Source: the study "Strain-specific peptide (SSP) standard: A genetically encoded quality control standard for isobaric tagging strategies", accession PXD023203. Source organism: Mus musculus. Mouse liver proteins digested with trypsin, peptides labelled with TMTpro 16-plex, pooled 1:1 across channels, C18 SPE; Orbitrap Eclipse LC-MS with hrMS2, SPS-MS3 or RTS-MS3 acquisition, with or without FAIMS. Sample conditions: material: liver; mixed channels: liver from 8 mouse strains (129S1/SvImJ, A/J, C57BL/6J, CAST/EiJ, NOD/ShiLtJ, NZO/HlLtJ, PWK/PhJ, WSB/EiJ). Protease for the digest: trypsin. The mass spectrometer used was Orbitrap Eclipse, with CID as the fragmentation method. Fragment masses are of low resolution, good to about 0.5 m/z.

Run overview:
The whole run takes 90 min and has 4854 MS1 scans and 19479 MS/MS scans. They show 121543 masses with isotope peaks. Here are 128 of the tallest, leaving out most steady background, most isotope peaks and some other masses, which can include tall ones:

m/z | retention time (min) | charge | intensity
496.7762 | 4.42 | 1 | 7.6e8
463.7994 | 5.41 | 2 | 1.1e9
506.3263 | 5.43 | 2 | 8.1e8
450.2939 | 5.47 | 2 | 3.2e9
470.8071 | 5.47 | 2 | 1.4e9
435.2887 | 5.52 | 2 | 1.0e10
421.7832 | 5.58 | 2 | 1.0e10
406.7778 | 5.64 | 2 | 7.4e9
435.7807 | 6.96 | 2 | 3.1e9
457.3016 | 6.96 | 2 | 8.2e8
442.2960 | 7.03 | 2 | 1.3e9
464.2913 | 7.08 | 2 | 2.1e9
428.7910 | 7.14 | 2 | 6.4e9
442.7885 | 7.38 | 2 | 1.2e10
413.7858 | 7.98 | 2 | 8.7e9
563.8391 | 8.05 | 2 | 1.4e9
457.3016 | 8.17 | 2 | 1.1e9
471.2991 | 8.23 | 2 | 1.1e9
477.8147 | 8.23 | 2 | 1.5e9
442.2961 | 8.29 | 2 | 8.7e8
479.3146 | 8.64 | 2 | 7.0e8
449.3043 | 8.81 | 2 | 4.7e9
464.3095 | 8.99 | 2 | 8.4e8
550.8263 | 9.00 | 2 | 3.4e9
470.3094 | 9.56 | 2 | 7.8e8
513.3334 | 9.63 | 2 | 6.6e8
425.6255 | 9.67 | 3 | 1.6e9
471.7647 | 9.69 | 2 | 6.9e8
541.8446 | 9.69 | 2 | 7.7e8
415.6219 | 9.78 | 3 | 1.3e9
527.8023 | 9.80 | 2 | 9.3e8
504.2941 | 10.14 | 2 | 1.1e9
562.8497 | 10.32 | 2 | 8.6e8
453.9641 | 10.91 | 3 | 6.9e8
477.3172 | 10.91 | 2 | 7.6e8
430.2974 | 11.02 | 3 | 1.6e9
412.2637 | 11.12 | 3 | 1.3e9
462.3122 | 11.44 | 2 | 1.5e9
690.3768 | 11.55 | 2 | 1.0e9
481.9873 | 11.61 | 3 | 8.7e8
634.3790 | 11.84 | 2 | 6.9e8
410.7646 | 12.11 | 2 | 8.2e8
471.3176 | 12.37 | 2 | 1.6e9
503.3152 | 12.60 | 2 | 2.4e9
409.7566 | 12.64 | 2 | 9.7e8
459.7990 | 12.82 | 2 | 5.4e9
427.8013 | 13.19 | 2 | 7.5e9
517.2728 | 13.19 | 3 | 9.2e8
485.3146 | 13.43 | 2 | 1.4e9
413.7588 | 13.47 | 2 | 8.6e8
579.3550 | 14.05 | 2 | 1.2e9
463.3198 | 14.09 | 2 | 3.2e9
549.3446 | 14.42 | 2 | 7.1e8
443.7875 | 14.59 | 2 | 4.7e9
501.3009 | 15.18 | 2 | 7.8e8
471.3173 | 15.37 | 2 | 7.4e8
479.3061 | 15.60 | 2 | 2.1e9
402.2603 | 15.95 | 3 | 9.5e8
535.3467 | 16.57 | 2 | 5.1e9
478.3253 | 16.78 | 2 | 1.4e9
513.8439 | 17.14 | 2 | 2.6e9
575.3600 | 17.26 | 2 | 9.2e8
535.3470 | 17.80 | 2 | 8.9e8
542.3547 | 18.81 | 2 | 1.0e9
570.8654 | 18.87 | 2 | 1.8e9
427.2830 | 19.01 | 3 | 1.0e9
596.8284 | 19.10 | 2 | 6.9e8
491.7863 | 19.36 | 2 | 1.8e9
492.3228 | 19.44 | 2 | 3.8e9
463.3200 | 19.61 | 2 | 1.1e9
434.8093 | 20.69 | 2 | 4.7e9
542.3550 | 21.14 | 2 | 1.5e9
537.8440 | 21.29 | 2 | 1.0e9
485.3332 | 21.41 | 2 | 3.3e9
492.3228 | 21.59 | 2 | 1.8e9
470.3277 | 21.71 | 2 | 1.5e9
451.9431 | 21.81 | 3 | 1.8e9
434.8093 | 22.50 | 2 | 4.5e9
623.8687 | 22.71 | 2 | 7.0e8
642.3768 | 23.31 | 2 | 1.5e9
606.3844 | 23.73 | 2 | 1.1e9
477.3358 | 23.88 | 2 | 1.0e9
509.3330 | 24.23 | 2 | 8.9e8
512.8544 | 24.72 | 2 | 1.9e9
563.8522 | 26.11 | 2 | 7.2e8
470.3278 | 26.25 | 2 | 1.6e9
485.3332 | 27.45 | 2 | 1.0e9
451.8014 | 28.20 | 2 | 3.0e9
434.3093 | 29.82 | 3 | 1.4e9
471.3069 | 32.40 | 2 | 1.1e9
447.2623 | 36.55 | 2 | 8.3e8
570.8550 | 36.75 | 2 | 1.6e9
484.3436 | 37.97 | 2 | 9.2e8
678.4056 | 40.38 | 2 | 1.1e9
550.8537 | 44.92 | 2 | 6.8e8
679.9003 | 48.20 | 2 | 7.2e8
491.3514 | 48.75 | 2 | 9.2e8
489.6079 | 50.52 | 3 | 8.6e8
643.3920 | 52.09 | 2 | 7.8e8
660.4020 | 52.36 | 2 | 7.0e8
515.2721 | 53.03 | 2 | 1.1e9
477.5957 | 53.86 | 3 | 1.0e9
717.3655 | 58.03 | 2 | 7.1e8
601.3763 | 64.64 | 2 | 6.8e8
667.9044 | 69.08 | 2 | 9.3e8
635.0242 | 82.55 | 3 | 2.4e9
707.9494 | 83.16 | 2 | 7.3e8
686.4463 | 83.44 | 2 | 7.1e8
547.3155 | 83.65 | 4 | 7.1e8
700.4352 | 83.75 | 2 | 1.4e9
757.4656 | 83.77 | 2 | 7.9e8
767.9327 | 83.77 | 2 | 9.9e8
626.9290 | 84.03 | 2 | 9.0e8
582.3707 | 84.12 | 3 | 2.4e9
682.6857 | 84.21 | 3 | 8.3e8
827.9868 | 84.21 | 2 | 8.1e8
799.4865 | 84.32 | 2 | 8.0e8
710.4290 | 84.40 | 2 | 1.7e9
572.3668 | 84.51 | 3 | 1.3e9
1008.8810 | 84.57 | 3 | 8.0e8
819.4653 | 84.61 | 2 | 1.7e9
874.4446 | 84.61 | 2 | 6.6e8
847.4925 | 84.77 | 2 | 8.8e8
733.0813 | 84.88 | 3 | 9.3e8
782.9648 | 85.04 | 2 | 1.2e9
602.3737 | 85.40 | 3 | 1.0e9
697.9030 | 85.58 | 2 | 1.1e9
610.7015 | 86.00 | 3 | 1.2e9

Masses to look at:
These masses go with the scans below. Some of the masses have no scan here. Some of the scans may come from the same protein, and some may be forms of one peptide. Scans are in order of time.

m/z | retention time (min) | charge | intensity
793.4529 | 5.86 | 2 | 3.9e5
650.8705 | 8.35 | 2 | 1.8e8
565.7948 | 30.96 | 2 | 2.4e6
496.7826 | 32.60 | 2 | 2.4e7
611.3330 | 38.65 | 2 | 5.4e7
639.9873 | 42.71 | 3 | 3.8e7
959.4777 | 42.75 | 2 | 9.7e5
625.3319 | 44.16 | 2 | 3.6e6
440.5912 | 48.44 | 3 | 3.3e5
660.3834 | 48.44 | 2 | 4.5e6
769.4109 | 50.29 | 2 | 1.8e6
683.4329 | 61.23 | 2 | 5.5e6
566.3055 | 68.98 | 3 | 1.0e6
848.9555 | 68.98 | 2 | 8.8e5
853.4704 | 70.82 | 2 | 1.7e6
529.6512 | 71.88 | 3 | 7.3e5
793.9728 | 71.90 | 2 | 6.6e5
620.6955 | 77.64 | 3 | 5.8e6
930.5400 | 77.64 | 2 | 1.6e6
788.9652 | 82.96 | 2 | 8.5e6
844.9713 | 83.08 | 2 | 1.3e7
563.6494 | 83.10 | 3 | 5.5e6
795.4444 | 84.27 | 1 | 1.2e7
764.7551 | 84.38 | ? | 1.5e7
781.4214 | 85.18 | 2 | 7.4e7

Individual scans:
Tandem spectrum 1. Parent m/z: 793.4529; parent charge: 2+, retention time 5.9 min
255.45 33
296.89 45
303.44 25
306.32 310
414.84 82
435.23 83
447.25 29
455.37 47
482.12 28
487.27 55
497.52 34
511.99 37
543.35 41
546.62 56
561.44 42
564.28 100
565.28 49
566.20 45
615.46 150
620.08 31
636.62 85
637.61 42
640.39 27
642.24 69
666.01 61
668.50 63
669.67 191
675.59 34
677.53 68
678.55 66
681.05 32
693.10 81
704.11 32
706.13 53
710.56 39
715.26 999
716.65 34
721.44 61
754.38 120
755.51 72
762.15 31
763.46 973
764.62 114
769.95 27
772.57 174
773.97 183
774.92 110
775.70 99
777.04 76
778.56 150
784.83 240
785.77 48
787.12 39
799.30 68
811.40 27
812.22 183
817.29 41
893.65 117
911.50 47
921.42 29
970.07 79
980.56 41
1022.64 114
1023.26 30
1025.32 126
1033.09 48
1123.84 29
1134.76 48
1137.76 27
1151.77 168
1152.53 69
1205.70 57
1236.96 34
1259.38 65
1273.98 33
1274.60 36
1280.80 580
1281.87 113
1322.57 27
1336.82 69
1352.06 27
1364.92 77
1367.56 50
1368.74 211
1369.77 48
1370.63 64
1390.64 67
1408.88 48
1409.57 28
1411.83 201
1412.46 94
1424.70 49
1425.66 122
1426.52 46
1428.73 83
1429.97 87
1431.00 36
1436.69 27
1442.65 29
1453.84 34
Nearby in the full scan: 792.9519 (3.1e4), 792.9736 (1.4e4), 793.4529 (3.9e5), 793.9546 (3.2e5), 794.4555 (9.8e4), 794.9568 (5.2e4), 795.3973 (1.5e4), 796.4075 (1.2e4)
Candidate: (+304.21)-K(+304.21)REEEMR, probability 0.95
What each peak is: 306.32 y2, 435.23 y3, 564.28 y4, 565.28 y4 M+1, 784.83 p-H2O++, 893.65 b2, 1022.64 b3, 1134.76 b4-NH3, 1151.77 b4, 1280.80 b5, 1281.87 b5 M+1, 1411.83 b6

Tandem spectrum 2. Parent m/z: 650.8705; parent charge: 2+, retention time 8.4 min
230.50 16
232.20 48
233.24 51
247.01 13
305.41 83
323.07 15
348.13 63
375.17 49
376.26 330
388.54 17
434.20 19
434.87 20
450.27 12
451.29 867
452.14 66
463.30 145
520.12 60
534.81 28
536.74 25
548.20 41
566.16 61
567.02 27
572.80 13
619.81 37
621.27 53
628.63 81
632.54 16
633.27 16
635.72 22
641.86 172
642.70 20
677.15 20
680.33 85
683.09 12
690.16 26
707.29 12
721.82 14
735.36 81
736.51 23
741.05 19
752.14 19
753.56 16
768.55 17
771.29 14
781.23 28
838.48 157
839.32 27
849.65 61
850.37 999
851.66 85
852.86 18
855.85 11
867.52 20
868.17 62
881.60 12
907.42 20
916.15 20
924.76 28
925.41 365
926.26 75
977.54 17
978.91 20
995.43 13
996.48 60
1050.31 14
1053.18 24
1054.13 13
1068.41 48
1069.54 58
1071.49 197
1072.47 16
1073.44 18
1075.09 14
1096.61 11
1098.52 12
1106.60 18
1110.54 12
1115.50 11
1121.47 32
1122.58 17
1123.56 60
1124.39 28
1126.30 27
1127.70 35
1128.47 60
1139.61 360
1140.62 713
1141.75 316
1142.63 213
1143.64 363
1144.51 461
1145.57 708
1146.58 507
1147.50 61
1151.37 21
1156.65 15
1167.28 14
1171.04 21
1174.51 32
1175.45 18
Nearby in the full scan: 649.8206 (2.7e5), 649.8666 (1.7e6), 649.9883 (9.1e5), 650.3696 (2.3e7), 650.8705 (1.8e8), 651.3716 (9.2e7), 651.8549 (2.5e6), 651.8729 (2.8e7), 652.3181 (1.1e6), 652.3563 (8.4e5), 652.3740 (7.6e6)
Candidate: (+304.21)-ASGTNDK(+304.21), probability 0.99
What each peak is: 348.13 a1, 376.26 b1, 451.29 y1, 452.14 y1 M+1, 463.30 b2, 621.27 b4, 641.86 p-H2O++, 680.33 y3, 735.36 b5, 736.51 b5 M+1, 838.48 y5, 839.32 y5 M+1, 850.37 b6, 925.41 y6, 926.26 y6 M+1

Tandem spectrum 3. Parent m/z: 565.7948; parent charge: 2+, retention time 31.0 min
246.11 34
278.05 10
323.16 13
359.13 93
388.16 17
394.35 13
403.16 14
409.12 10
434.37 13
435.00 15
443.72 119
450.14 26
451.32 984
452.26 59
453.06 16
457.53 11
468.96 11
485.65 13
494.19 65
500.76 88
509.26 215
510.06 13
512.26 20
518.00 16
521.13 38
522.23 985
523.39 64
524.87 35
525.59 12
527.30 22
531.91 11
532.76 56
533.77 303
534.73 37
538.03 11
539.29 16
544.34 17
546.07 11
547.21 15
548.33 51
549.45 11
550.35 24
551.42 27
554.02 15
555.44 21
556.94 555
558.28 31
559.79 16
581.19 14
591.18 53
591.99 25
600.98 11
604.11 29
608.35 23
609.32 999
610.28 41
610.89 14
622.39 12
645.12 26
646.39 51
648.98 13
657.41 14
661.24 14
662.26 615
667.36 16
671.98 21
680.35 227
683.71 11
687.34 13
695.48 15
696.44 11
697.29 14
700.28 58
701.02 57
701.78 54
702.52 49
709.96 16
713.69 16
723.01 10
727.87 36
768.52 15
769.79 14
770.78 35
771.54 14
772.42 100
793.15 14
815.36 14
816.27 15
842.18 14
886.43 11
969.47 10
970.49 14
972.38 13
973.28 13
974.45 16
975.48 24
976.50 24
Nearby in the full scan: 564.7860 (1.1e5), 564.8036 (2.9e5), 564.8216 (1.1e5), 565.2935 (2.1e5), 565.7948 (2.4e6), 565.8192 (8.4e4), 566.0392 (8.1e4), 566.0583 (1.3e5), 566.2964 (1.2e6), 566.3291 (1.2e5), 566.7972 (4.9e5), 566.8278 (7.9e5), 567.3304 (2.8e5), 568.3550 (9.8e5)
Candidate: (+42.01)-AMNYSAK(+304.21), probability 0.99
What each peak is: 359.13 b3, 443.72 y5++, 451.32 y1, 452.26 y1 M+1, 494.19 a4, 500.76 y6-H2O++ or y6-NH3++, 509.26 y6++, 522.23 b4 or y2, 556.94 p-H2O++, 591.18 b5-H2O, 591.99 b5-H2O M+1, 609.32 y3 or b5, 662.26 b6-H2O, 680.35 b6, 772.42 y4

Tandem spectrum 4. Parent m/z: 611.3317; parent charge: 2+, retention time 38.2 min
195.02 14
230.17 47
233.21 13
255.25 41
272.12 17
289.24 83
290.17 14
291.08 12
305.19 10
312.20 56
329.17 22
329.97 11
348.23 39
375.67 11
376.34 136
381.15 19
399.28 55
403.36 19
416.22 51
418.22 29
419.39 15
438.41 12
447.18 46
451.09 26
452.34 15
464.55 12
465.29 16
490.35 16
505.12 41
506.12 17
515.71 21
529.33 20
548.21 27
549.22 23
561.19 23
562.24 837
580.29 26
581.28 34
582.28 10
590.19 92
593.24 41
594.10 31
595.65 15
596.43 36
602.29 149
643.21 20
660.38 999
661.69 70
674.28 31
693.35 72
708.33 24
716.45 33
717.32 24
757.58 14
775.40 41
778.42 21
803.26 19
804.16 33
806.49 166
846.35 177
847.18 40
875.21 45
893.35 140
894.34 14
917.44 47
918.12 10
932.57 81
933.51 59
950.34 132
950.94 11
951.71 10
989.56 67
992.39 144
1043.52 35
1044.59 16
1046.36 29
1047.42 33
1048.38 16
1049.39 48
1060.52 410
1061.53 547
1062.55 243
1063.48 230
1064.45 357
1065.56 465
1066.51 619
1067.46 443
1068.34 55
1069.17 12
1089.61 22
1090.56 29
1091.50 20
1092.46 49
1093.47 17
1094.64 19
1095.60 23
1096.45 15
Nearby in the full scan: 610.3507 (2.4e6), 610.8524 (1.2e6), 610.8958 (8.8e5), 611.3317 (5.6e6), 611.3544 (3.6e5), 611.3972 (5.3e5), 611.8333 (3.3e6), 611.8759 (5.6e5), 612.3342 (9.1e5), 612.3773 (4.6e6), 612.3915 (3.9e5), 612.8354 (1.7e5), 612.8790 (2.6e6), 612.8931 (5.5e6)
Candidate: (+304.21)-AADMLSGPR, probability 0.99
What each peak is: 312.20 y3-NH3, 329.17 y3, 348.23 a1, 376.34 b1, 416.22 y4, 447.18 b2, 529.33 y5, 562.24 b3, 602.29 p-H2O++, 643.21 y6-NH3, 660.38 y6, 693.35 b4, 775.40 y7, 778.42 a5, 806.49 b5, 846.35 y8, 847.18 y8 M+1, 893.35 b6, 894.34 b6 M+1, 932.57 b7-H2O, 933.51 b7-H2O M+1, 950.34 b7, 1047.42 b8, 1048.38 b8 M+1

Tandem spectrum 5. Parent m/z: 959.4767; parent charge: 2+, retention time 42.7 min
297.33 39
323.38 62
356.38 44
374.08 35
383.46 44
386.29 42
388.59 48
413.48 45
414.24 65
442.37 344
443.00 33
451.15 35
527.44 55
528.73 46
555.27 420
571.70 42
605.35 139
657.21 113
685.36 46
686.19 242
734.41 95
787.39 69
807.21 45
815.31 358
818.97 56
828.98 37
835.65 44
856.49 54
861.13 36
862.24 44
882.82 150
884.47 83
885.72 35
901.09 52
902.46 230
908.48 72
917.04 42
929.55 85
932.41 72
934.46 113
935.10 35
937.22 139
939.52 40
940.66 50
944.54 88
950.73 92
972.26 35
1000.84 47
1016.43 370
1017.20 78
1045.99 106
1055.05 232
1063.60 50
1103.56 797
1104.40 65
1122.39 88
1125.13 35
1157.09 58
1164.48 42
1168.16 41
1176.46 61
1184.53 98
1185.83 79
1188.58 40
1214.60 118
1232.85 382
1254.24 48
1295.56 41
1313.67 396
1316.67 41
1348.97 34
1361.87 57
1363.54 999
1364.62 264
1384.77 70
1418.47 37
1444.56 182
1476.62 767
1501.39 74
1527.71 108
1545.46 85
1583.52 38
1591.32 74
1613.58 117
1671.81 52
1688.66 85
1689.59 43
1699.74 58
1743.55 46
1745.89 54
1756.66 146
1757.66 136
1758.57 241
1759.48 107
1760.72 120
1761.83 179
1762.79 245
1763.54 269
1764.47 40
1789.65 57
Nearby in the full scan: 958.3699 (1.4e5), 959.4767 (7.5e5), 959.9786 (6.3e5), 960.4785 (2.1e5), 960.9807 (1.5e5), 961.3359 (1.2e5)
Candidate: (+304.21)-HLMESPANEMTPTR, probability 0.99
What each peak is: 414.24 a1, 442.37 b1, 527.44 a2, 555.27 b2, 605.35 y5, 657.21 b9++, 686.19 b3, 734.41 y6, 787.39 a4, 815.31 b4, 884.47 b5-H2O, 902.46 b5, 950.73 p-H2O++, 1016.43 y9, 1103.56 y10, 1104.40 y10 M+1, 1184.53 b8, 1214.60 y11-H2O, 1232.85 y11, 1295.56 b9-H2O, 1313.67 b9, 1363.54 y12, 1364.62 y12 M+1, 1444.56 b10, 1476.62 y13, 1527.71 b11-H2O, 1545.46 b11

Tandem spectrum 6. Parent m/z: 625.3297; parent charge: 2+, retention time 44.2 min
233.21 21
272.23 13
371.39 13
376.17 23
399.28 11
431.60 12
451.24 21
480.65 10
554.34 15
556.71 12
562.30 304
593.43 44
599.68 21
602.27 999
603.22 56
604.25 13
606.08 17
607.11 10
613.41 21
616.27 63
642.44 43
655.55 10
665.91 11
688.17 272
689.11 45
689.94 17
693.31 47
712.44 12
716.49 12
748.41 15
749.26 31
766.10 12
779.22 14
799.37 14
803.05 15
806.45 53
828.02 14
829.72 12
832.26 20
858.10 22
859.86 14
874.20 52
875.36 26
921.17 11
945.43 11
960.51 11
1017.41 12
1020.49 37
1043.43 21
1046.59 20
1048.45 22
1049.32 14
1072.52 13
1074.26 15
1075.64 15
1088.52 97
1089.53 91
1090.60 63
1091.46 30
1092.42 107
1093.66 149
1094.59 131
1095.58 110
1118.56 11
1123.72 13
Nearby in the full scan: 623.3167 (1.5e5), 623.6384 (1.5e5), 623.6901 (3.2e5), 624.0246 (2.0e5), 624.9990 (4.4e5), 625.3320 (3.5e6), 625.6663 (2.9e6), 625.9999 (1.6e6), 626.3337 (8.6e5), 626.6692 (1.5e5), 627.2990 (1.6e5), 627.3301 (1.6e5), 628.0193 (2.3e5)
Compared with scan 4, this peptide measures about 28.00 Da heavier. The peaks in common include scan 4's b1, b3, b4 and b5. Shifted by that mass: scan 4's y6 to 688.17, y8 to 874.20.
Candidate: (+304.21)-AADMLS(+27.99)GPR, probability 0.85; alternatively another sequence or form, probability 0.15
What each peak is: 376.17 b1, 562.30 b3, 616.27 p-H2O++, 688.17 y6, 689.11 y6 M+1, 693.31 b4, 806.45 b5, 874.20 y8, 875.36 y8 M+1

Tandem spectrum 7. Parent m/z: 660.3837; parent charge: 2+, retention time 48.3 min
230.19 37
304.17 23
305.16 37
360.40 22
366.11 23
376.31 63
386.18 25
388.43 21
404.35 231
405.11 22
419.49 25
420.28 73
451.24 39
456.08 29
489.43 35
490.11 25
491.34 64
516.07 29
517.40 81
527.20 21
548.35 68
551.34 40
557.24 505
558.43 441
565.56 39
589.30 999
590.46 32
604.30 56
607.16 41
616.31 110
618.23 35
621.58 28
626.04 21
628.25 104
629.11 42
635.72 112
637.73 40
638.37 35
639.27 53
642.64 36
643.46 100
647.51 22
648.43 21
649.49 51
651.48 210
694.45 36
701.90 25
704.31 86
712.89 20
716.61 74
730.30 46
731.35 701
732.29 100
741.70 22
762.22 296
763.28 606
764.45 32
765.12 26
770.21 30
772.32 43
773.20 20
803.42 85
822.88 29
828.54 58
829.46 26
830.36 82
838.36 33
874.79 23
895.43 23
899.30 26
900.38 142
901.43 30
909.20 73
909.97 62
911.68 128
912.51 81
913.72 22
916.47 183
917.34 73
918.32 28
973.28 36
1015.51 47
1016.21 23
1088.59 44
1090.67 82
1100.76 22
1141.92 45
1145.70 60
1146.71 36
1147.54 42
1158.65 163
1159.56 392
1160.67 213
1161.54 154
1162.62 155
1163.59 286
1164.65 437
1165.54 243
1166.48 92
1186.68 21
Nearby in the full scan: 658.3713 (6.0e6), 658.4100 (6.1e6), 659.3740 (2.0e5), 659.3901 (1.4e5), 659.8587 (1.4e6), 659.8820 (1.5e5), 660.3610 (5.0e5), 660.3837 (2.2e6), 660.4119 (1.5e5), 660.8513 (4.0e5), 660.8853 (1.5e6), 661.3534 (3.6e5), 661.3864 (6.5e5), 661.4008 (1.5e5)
Candidate: (+304.21)-VLVDVSNNR, probability 0.99
What each peak is: 376.31 a1, 386.18 y3-NH3, 404.35 b1, 489.43 a2, 517.40 b2, 589.30 y5, 590.46 y5 M+1, 616.31 b3, 651.48 p-H2O++, 704.31 y6, 731.35 b4, 732.29 b4 M+1, 803.42 y7, 830.36 b5, 916.47 y8, 917.34 y8 M+1, 1145.70 b8, 1146.71 b8 M+1

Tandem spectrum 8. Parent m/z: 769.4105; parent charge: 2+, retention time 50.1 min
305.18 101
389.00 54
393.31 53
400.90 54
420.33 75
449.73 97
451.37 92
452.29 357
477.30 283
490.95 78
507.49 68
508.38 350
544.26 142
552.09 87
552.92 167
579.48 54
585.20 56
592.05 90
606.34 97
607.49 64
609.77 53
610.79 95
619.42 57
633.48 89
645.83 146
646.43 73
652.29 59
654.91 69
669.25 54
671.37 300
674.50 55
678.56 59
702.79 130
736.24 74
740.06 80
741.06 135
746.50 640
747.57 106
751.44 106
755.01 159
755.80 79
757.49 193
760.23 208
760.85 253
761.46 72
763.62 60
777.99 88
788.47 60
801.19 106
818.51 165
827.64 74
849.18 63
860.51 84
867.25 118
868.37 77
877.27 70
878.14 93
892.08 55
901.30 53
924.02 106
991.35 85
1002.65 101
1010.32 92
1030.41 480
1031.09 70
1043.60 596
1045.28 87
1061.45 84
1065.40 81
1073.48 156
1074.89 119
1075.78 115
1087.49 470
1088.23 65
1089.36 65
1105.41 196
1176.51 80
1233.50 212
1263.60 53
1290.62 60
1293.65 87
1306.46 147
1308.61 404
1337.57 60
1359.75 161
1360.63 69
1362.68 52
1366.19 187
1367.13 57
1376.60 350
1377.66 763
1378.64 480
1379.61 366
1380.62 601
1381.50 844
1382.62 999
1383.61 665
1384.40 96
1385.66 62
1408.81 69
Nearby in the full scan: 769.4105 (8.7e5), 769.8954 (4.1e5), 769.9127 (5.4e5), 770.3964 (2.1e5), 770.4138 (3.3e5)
Candidate: (+304.21)-GDT(+27.99)NFYGK(+304.21), probability 0.90
What each peak is: 451.37 y1, 477.30 b2, 508.38 y2, 606.34 b3, 671.37 y3, 818.51 y4, 1030.41 b6, 1061.45 y6, 1087.49 b7, 1176.51 y7

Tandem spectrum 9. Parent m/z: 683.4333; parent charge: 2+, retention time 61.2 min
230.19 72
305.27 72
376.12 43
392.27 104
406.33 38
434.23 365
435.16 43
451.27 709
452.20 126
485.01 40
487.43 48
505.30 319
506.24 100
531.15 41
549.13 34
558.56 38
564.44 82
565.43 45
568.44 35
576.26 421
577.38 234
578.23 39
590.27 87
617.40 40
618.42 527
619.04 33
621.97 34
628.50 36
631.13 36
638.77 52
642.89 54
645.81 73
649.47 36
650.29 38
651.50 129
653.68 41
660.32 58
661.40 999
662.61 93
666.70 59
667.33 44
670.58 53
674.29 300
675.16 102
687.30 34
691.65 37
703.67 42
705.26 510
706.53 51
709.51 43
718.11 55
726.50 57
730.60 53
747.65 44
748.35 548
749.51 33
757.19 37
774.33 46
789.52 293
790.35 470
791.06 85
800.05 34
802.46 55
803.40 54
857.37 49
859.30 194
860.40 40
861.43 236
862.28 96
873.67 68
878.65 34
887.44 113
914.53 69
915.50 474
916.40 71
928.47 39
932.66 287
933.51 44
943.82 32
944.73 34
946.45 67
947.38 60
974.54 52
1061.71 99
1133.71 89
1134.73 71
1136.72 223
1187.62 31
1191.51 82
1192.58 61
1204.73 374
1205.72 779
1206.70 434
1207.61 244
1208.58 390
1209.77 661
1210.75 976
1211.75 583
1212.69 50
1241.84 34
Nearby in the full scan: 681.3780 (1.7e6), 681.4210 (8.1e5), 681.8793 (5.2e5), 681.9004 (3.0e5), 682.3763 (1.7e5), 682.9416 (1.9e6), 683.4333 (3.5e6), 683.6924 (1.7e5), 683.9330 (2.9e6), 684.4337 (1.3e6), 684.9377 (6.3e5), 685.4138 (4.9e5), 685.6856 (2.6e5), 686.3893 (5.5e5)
Candidate: (+304.21)-EALSPIK(+304.21), probability 0.75; alternatively (+304.21)-EAISPLK(+304.21), probability 0.20
What each peak is (top candidate): 406.33 a1, 434.23 b1, 435.16 b1 M+1, 451.27 y1, 452.20 y1 M+1, 505.30 b2, 506.24 b2 M+1, 564.44 y2, 590.27 a3, 618.42 b3, 661.40 y3, 674.29 p-H2O++, 687.30 b4-H2O, 705.26 b4, 748.35 y4, 749.51 y4 M+1, 802.46 b5, 861.43 y5, 862.28 y5 M+1, 887.44 a6, 914.53 y6-H2O, 915.50 b6, 916.40 b6 M+1, 932.66 y6, 933.51 y6 M+1

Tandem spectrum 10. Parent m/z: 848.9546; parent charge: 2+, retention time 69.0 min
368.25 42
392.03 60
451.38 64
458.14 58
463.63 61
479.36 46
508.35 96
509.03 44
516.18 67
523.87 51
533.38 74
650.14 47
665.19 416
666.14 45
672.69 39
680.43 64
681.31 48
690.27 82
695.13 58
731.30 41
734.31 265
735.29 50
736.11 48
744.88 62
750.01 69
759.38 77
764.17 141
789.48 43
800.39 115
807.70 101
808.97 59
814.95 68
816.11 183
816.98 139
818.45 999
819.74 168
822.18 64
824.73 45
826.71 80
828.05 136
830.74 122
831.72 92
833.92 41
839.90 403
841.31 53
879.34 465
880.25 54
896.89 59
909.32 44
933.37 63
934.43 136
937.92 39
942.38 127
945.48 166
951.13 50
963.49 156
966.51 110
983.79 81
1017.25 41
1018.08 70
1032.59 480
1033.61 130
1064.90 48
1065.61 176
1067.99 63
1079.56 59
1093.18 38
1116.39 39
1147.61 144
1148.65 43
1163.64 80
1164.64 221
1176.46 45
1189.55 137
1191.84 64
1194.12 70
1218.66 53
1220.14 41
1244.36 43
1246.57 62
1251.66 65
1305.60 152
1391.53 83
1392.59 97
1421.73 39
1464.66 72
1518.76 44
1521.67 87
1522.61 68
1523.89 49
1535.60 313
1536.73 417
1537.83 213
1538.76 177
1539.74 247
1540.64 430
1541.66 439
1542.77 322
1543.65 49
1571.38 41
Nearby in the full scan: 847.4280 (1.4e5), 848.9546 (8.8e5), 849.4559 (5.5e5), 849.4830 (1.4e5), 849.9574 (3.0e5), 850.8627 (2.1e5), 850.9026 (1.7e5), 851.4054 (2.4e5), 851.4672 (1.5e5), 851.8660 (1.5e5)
Candidate: (+304.21)-SSADVDSVVSGTLR, probability 0.99
What each peak is: 451.38 a2, 479.36 b2, 516.18 y5-NH3, 533.38 y5, 665.19 b4, 666.14 b4 M+1, 731.30 y7, 764.17 b5, 800.39 y8-H2O, 818.45 y8, 839.90 p-H2O++, 879.34 b6, 880.25 b6 M+1, 933.37 y9, 966.51 b7, 1032.59 y10, 1033.61 y10 M+1, 1065.61 b8, 1147.61 y11, 1148.65 y11 M+1, 1164.64 b9, 1218.66 y12, 1251.66 b10, 1305.60 y13, 1391.53 b12-H2O

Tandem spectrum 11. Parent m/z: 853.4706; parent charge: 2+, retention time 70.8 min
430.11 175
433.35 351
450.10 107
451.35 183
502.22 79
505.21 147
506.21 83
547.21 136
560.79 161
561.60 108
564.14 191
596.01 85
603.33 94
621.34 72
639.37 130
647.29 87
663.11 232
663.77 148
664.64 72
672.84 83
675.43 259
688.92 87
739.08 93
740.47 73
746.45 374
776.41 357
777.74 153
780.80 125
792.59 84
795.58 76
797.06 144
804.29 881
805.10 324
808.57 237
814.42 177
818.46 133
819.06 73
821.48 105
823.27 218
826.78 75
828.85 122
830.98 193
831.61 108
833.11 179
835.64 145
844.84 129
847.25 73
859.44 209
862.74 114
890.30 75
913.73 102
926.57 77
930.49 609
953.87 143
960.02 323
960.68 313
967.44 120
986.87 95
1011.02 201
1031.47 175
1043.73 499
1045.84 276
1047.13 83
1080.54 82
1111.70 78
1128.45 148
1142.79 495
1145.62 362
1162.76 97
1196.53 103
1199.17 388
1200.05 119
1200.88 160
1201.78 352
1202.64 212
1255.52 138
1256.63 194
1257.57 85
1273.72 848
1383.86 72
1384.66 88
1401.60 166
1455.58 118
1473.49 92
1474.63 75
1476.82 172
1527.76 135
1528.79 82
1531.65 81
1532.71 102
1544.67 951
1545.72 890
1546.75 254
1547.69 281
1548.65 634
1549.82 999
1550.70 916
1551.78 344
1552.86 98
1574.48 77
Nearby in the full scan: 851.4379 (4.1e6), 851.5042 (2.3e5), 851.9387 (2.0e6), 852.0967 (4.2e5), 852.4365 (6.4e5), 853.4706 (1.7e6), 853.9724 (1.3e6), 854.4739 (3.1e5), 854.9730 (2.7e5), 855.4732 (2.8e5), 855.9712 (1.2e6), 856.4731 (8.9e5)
Candidate: (+304.21)-QQNALAIVNSGMR, probability 0.99
What each peak is: 433.35 b1, 675.43 b3, 746.45 b4, 776.41 y7, 831.61 a5, 859.44 b5, 930.49 b6, 960.68 y9, 1031.47 y10, 1043.73 b7, 1142.79 b8, 1145.62 y11, 1256.63 b9 or y12-NH3, 1273.72 y12, 1383.86 b11-NH3

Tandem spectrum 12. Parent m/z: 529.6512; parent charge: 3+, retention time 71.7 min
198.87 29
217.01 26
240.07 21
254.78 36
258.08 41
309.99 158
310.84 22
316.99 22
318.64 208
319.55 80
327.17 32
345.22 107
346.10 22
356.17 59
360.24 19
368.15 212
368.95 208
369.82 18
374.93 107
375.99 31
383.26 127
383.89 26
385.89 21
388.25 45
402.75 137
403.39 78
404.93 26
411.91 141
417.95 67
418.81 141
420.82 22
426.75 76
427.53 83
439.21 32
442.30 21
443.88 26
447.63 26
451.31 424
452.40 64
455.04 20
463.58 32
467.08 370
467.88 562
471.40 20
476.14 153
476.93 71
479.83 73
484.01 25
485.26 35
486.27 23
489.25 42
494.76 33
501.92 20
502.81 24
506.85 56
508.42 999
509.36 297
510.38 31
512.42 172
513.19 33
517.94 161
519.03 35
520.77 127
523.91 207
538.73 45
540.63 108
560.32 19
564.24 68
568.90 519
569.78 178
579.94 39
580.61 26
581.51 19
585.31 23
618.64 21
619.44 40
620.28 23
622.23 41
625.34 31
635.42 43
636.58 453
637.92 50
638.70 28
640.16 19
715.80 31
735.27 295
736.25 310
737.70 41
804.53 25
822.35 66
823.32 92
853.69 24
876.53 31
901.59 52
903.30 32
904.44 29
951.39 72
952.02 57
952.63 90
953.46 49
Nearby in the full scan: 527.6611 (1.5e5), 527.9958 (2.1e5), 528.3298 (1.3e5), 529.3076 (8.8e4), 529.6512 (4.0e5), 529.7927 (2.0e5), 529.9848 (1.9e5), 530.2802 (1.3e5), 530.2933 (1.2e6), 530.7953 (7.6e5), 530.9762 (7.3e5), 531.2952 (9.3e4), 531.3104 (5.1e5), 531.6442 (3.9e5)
Candidate: (+304.21)-ALFVSEQGK(+304.21), probability 0.99
What each peak is: 368.15 b4++, 383.26 y4++, 402.75 b5-H2O++, 411.91 b5++, 451.31 y1, 452.40 y1 M+1, 476.14 y6++ or b6++, 508.42 y2, 509.36 y2 M+1, 523.91 p-H2O+++, 540.63 b7++, 568.90 b8++, 636.58 y3 or b3

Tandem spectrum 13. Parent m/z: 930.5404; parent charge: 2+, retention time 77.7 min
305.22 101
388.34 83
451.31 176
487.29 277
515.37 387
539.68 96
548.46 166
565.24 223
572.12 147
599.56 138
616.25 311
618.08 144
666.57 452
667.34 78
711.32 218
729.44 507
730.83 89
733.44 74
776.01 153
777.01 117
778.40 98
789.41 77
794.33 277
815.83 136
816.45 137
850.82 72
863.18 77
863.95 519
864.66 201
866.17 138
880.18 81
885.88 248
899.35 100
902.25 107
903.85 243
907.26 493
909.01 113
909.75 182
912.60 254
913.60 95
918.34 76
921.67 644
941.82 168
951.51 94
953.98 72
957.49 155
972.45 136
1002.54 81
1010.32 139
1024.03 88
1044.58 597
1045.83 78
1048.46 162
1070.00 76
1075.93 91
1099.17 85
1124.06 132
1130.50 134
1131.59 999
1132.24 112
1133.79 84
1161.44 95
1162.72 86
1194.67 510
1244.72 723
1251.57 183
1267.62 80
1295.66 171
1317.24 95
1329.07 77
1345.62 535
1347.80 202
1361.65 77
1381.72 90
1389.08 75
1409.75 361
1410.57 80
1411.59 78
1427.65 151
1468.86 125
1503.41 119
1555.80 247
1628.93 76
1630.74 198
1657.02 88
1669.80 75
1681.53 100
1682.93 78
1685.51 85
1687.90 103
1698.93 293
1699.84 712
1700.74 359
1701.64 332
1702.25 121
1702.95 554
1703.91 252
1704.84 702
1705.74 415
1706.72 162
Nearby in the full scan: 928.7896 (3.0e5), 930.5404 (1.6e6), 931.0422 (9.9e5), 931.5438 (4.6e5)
Candidate: (+304.21)-PLTLSSYQTNK(+304.21), probability 0.99
What each peak is: 451.31 y1, 487.29 a2, 515.37 b2, 565.24 y2, 616.25 b3, 666.57 y3, 729.44 b4, 794.33 y4, 816.45 b5, 921.67 p-H2O++, 957.49 y5, 1044.58 y6, 1131.59 y7, 1194.67 b8, 1244.72 y8, 1267.62 a9, 1295.66 b9, 1345.62 y9, 1381.72 a10, 1409.75 b10, 1410.57 b10 M+1

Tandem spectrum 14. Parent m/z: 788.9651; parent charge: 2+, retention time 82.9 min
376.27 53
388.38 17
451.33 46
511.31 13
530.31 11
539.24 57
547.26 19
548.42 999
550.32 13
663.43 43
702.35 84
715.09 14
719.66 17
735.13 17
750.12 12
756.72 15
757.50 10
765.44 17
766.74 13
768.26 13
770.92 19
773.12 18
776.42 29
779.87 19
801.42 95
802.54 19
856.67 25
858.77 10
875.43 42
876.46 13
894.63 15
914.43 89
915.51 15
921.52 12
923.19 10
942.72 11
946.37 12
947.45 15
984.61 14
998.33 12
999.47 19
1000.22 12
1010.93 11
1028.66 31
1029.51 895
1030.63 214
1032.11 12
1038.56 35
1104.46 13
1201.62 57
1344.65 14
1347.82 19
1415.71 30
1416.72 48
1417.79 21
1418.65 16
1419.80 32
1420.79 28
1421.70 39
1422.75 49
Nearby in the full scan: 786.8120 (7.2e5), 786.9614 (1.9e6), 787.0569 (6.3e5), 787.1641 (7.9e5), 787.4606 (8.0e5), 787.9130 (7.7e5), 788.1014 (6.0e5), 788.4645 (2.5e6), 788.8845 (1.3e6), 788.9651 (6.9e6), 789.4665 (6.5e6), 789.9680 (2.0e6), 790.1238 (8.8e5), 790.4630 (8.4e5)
Candidate: (+304.21)-AYYVLDPK(+304.21), probability 0.99
What each peak is: 376.27 b1, 451.33 y1, 539.24 b2, 548.42 y2, 663.43 y3, 702.35 b3, 776.42 y4, 801.42 b4, 802.54 b4 M+1, 875.43 y5, 876.46 y5 M+1, 914.43 b5, 915.51 b5 M+1, 1029.51 b6, 1030.63 b6 M+1, 1038.56 y6, 1201.62 y7

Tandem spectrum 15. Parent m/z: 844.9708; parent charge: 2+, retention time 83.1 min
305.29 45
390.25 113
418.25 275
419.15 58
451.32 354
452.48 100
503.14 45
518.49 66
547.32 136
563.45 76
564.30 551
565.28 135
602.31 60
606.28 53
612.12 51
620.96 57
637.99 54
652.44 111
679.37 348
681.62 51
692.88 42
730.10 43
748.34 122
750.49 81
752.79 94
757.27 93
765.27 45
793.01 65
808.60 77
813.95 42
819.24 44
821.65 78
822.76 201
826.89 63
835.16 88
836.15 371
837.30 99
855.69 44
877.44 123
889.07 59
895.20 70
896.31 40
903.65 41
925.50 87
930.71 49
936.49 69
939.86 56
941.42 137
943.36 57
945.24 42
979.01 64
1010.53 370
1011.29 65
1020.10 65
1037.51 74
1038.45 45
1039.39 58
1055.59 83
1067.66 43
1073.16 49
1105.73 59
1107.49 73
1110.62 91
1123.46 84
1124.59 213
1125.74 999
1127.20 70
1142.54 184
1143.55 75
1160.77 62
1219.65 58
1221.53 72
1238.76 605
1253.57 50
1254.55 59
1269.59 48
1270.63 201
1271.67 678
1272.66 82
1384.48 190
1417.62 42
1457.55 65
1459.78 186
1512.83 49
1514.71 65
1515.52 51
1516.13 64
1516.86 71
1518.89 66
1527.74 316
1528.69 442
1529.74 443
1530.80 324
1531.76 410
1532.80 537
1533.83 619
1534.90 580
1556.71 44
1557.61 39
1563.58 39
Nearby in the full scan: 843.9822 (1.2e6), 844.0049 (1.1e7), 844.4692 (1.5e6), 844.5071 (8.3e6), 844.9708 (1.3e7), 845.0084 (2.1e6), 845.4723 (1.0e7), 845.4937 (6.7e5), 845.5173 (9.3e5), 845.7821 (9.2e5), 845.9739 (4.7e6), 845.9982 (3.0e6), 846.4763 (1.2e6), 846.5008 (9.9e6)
Candidate: (+304.21)-LESNFDDIK(+304.21), probability 0.99
What each peak is: 390.25 a1, 418.25 b1, 419.15 b1 M+1, 451.32 y1, 452.48 y1 M+1, 547.32 b2, 564.30 y2, 565.28 y2 M+1, 606.28 a3, 679.37 y3, 748.34 b4, 836.15 p-H2O++, 877.44 b5-H2O, 941.42 y5, 1010.53 b6, 1037.51 y6-H2O, 1055.59 y6, 1107.49 b7-H2O, 1124.59 y7-H2O, 1142.54 y7, 1143.55 y7 M+1, 1221.53 b8-NH3, 1238.76 b8, 1253.57 y8-H2O, 1254.55 y8-NH3, 1271.67 y8, 1272.66 y8 M+1

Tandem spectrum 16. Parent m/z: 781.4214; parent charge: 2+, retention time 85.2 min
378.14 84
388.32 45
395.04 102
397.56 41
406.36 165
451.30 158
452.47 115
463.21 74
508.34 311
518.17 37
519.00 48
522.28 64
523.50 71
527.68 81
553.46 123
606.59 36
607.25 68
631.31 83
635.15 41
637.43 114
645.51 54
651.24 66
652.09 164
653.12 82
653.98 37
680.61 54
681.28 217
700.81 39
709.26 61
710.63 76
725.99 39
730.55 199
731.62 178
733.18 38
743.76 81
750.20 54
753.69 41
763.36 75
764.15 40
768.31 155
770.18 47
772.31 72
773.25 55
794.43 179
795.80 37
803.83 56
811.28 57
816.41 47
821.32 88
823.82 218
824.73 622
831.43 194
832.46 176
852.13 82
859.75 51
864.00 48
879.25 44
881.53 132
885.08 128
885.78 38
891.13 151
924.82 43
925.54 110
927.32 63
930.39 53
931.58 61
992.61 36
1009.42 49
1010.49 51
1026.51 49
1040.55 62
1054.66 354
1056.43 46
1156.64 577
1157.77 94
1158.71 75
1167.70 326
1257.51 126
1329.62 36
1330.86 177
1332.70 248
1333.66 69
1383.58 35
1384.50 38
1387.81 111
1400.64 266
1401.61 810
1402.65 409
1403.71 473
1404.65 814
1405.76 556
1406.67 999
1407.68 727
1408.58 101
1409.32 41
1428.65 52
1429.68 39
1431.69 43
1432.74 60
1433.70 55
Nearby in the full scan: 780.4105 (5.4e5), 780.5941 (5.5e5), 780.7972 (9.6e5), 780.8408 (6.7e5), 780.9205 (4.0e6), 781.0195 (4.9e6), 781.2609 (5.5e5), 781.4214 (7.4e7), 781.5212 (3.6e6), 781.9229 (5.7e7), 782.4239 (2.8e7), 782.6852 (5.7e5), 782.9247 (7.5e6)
Candidate: (+304.21)-TFQLMELYGR, probability 0.99
What each peak is: 378.14 y3-NH3 or a1, 406.36 b1, 508.34 y4, 553.46 b2, 637.43 y5, 768.31 y6, 794.43 b4, 881.53 y7, 925.54 b5, 992.61 y8-NH3, 1054.66 b6, 1156.64 y9, 1157.77 y9 M+1, 1167.70 b7, 1330.86 b8, 1387.81 b9

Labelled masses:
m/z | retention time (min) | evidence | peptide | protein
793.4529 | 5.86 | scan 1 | (+304.21)-K(+304.21)REEEMR | Tmed10
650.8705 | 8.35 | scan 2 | (+304.21)-ASGTNDK(+304.21) | Aldh4a1
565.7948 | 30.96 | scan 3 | (+42.01)-AMNYSAK(+304.21) | Tmem30a
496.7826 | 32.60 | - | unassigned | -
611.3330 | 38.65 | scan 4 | (+304.21)-AADMLSGPR | Aldh4a1
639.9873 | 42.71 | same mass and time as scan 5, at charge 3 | (+304.21)-HLMESPANEMTPTR | Lap3
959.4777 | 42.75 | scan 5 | (+304.21)-HLMESPANEMTPTR | Lap3
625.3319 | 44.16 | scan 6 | (+304.21)-AADMLS(+27.99)GPR | Aldh4a1
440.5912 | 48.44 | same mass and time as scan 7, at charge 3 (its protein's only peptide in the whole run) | (+304.21)-VLVDVSNNR | Steap4 (rests on one peptide)
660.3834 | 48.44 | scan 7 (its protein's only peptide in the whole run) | (+304.21)-VLVDVSNNR | Steap4 (rests on one peptide)
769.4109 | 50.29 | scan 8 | (+304.21)-GDT(+27.99)NFYGK(+304.21) | Aldh6a1
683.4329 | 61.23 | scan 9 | (+304.21)-EALSPIK(+304.21) (I or L uncertain) | Dpyd (or a close relative)
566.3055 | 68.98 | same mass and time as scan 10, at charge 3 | (+304.21)-SSADVDSVVSGTLR | Aldh4a1
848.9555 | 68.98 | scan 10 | (+304.21)-SSADVDSVVSGTLR | Aldh4a1
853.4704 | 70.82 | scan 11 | (+304.21)-QQNALAIVNSGMR | Aox1
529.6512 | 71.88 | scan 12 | (+304.21)-ALFVSEQGK(+304.21) | Cfb
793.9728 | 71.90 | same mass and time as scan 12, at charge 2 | (+304.21)-ALFVSEQGK(+304.21) | Cfb
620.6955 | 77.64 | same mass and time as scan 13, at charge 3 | (+304.21)-PLTLSSYQTNK(+304.21) | Cstb
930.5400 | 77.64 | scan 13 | (+304.21)-PLTLSSYQTNK(+304.21) | Cstb
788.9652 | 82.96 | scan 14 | (+304.21)-AYYVLDPK(+304.21) | Ugt2b17
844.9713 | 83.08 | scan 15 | (+304.21)-LESNFDDIK(+304.21) | Dpyd
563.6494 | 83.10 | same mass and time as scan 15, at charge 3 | (+304.21)-LESNFDDIK(+304.21) | Dpyd
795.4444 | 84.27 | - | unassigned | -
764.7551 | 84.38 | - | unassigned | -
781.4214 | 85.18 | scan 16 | (+304.21)-TFQLMELYGR | Mup20 (or a close relative)

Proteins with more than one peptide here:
- Scans 2, 4, 6 and 10: 3 peptides of Delta-1-pyrroline-5-carboxylate dehydrogenase, mitochondrial (Aldh4a1, Q8CHT0). These scans cover residues 130-138, 324-337 and 524-530 of its 562 residues.
- Scans 9 and 15: 2 peptides of Dihydropyrimidine dehydrogenase [NADP(+)] (Dpyd, Q8CHR6). These scans cover residues 55-63 and 449-455 of its 1025 residues. 1 of the peptides could also come from a close relative.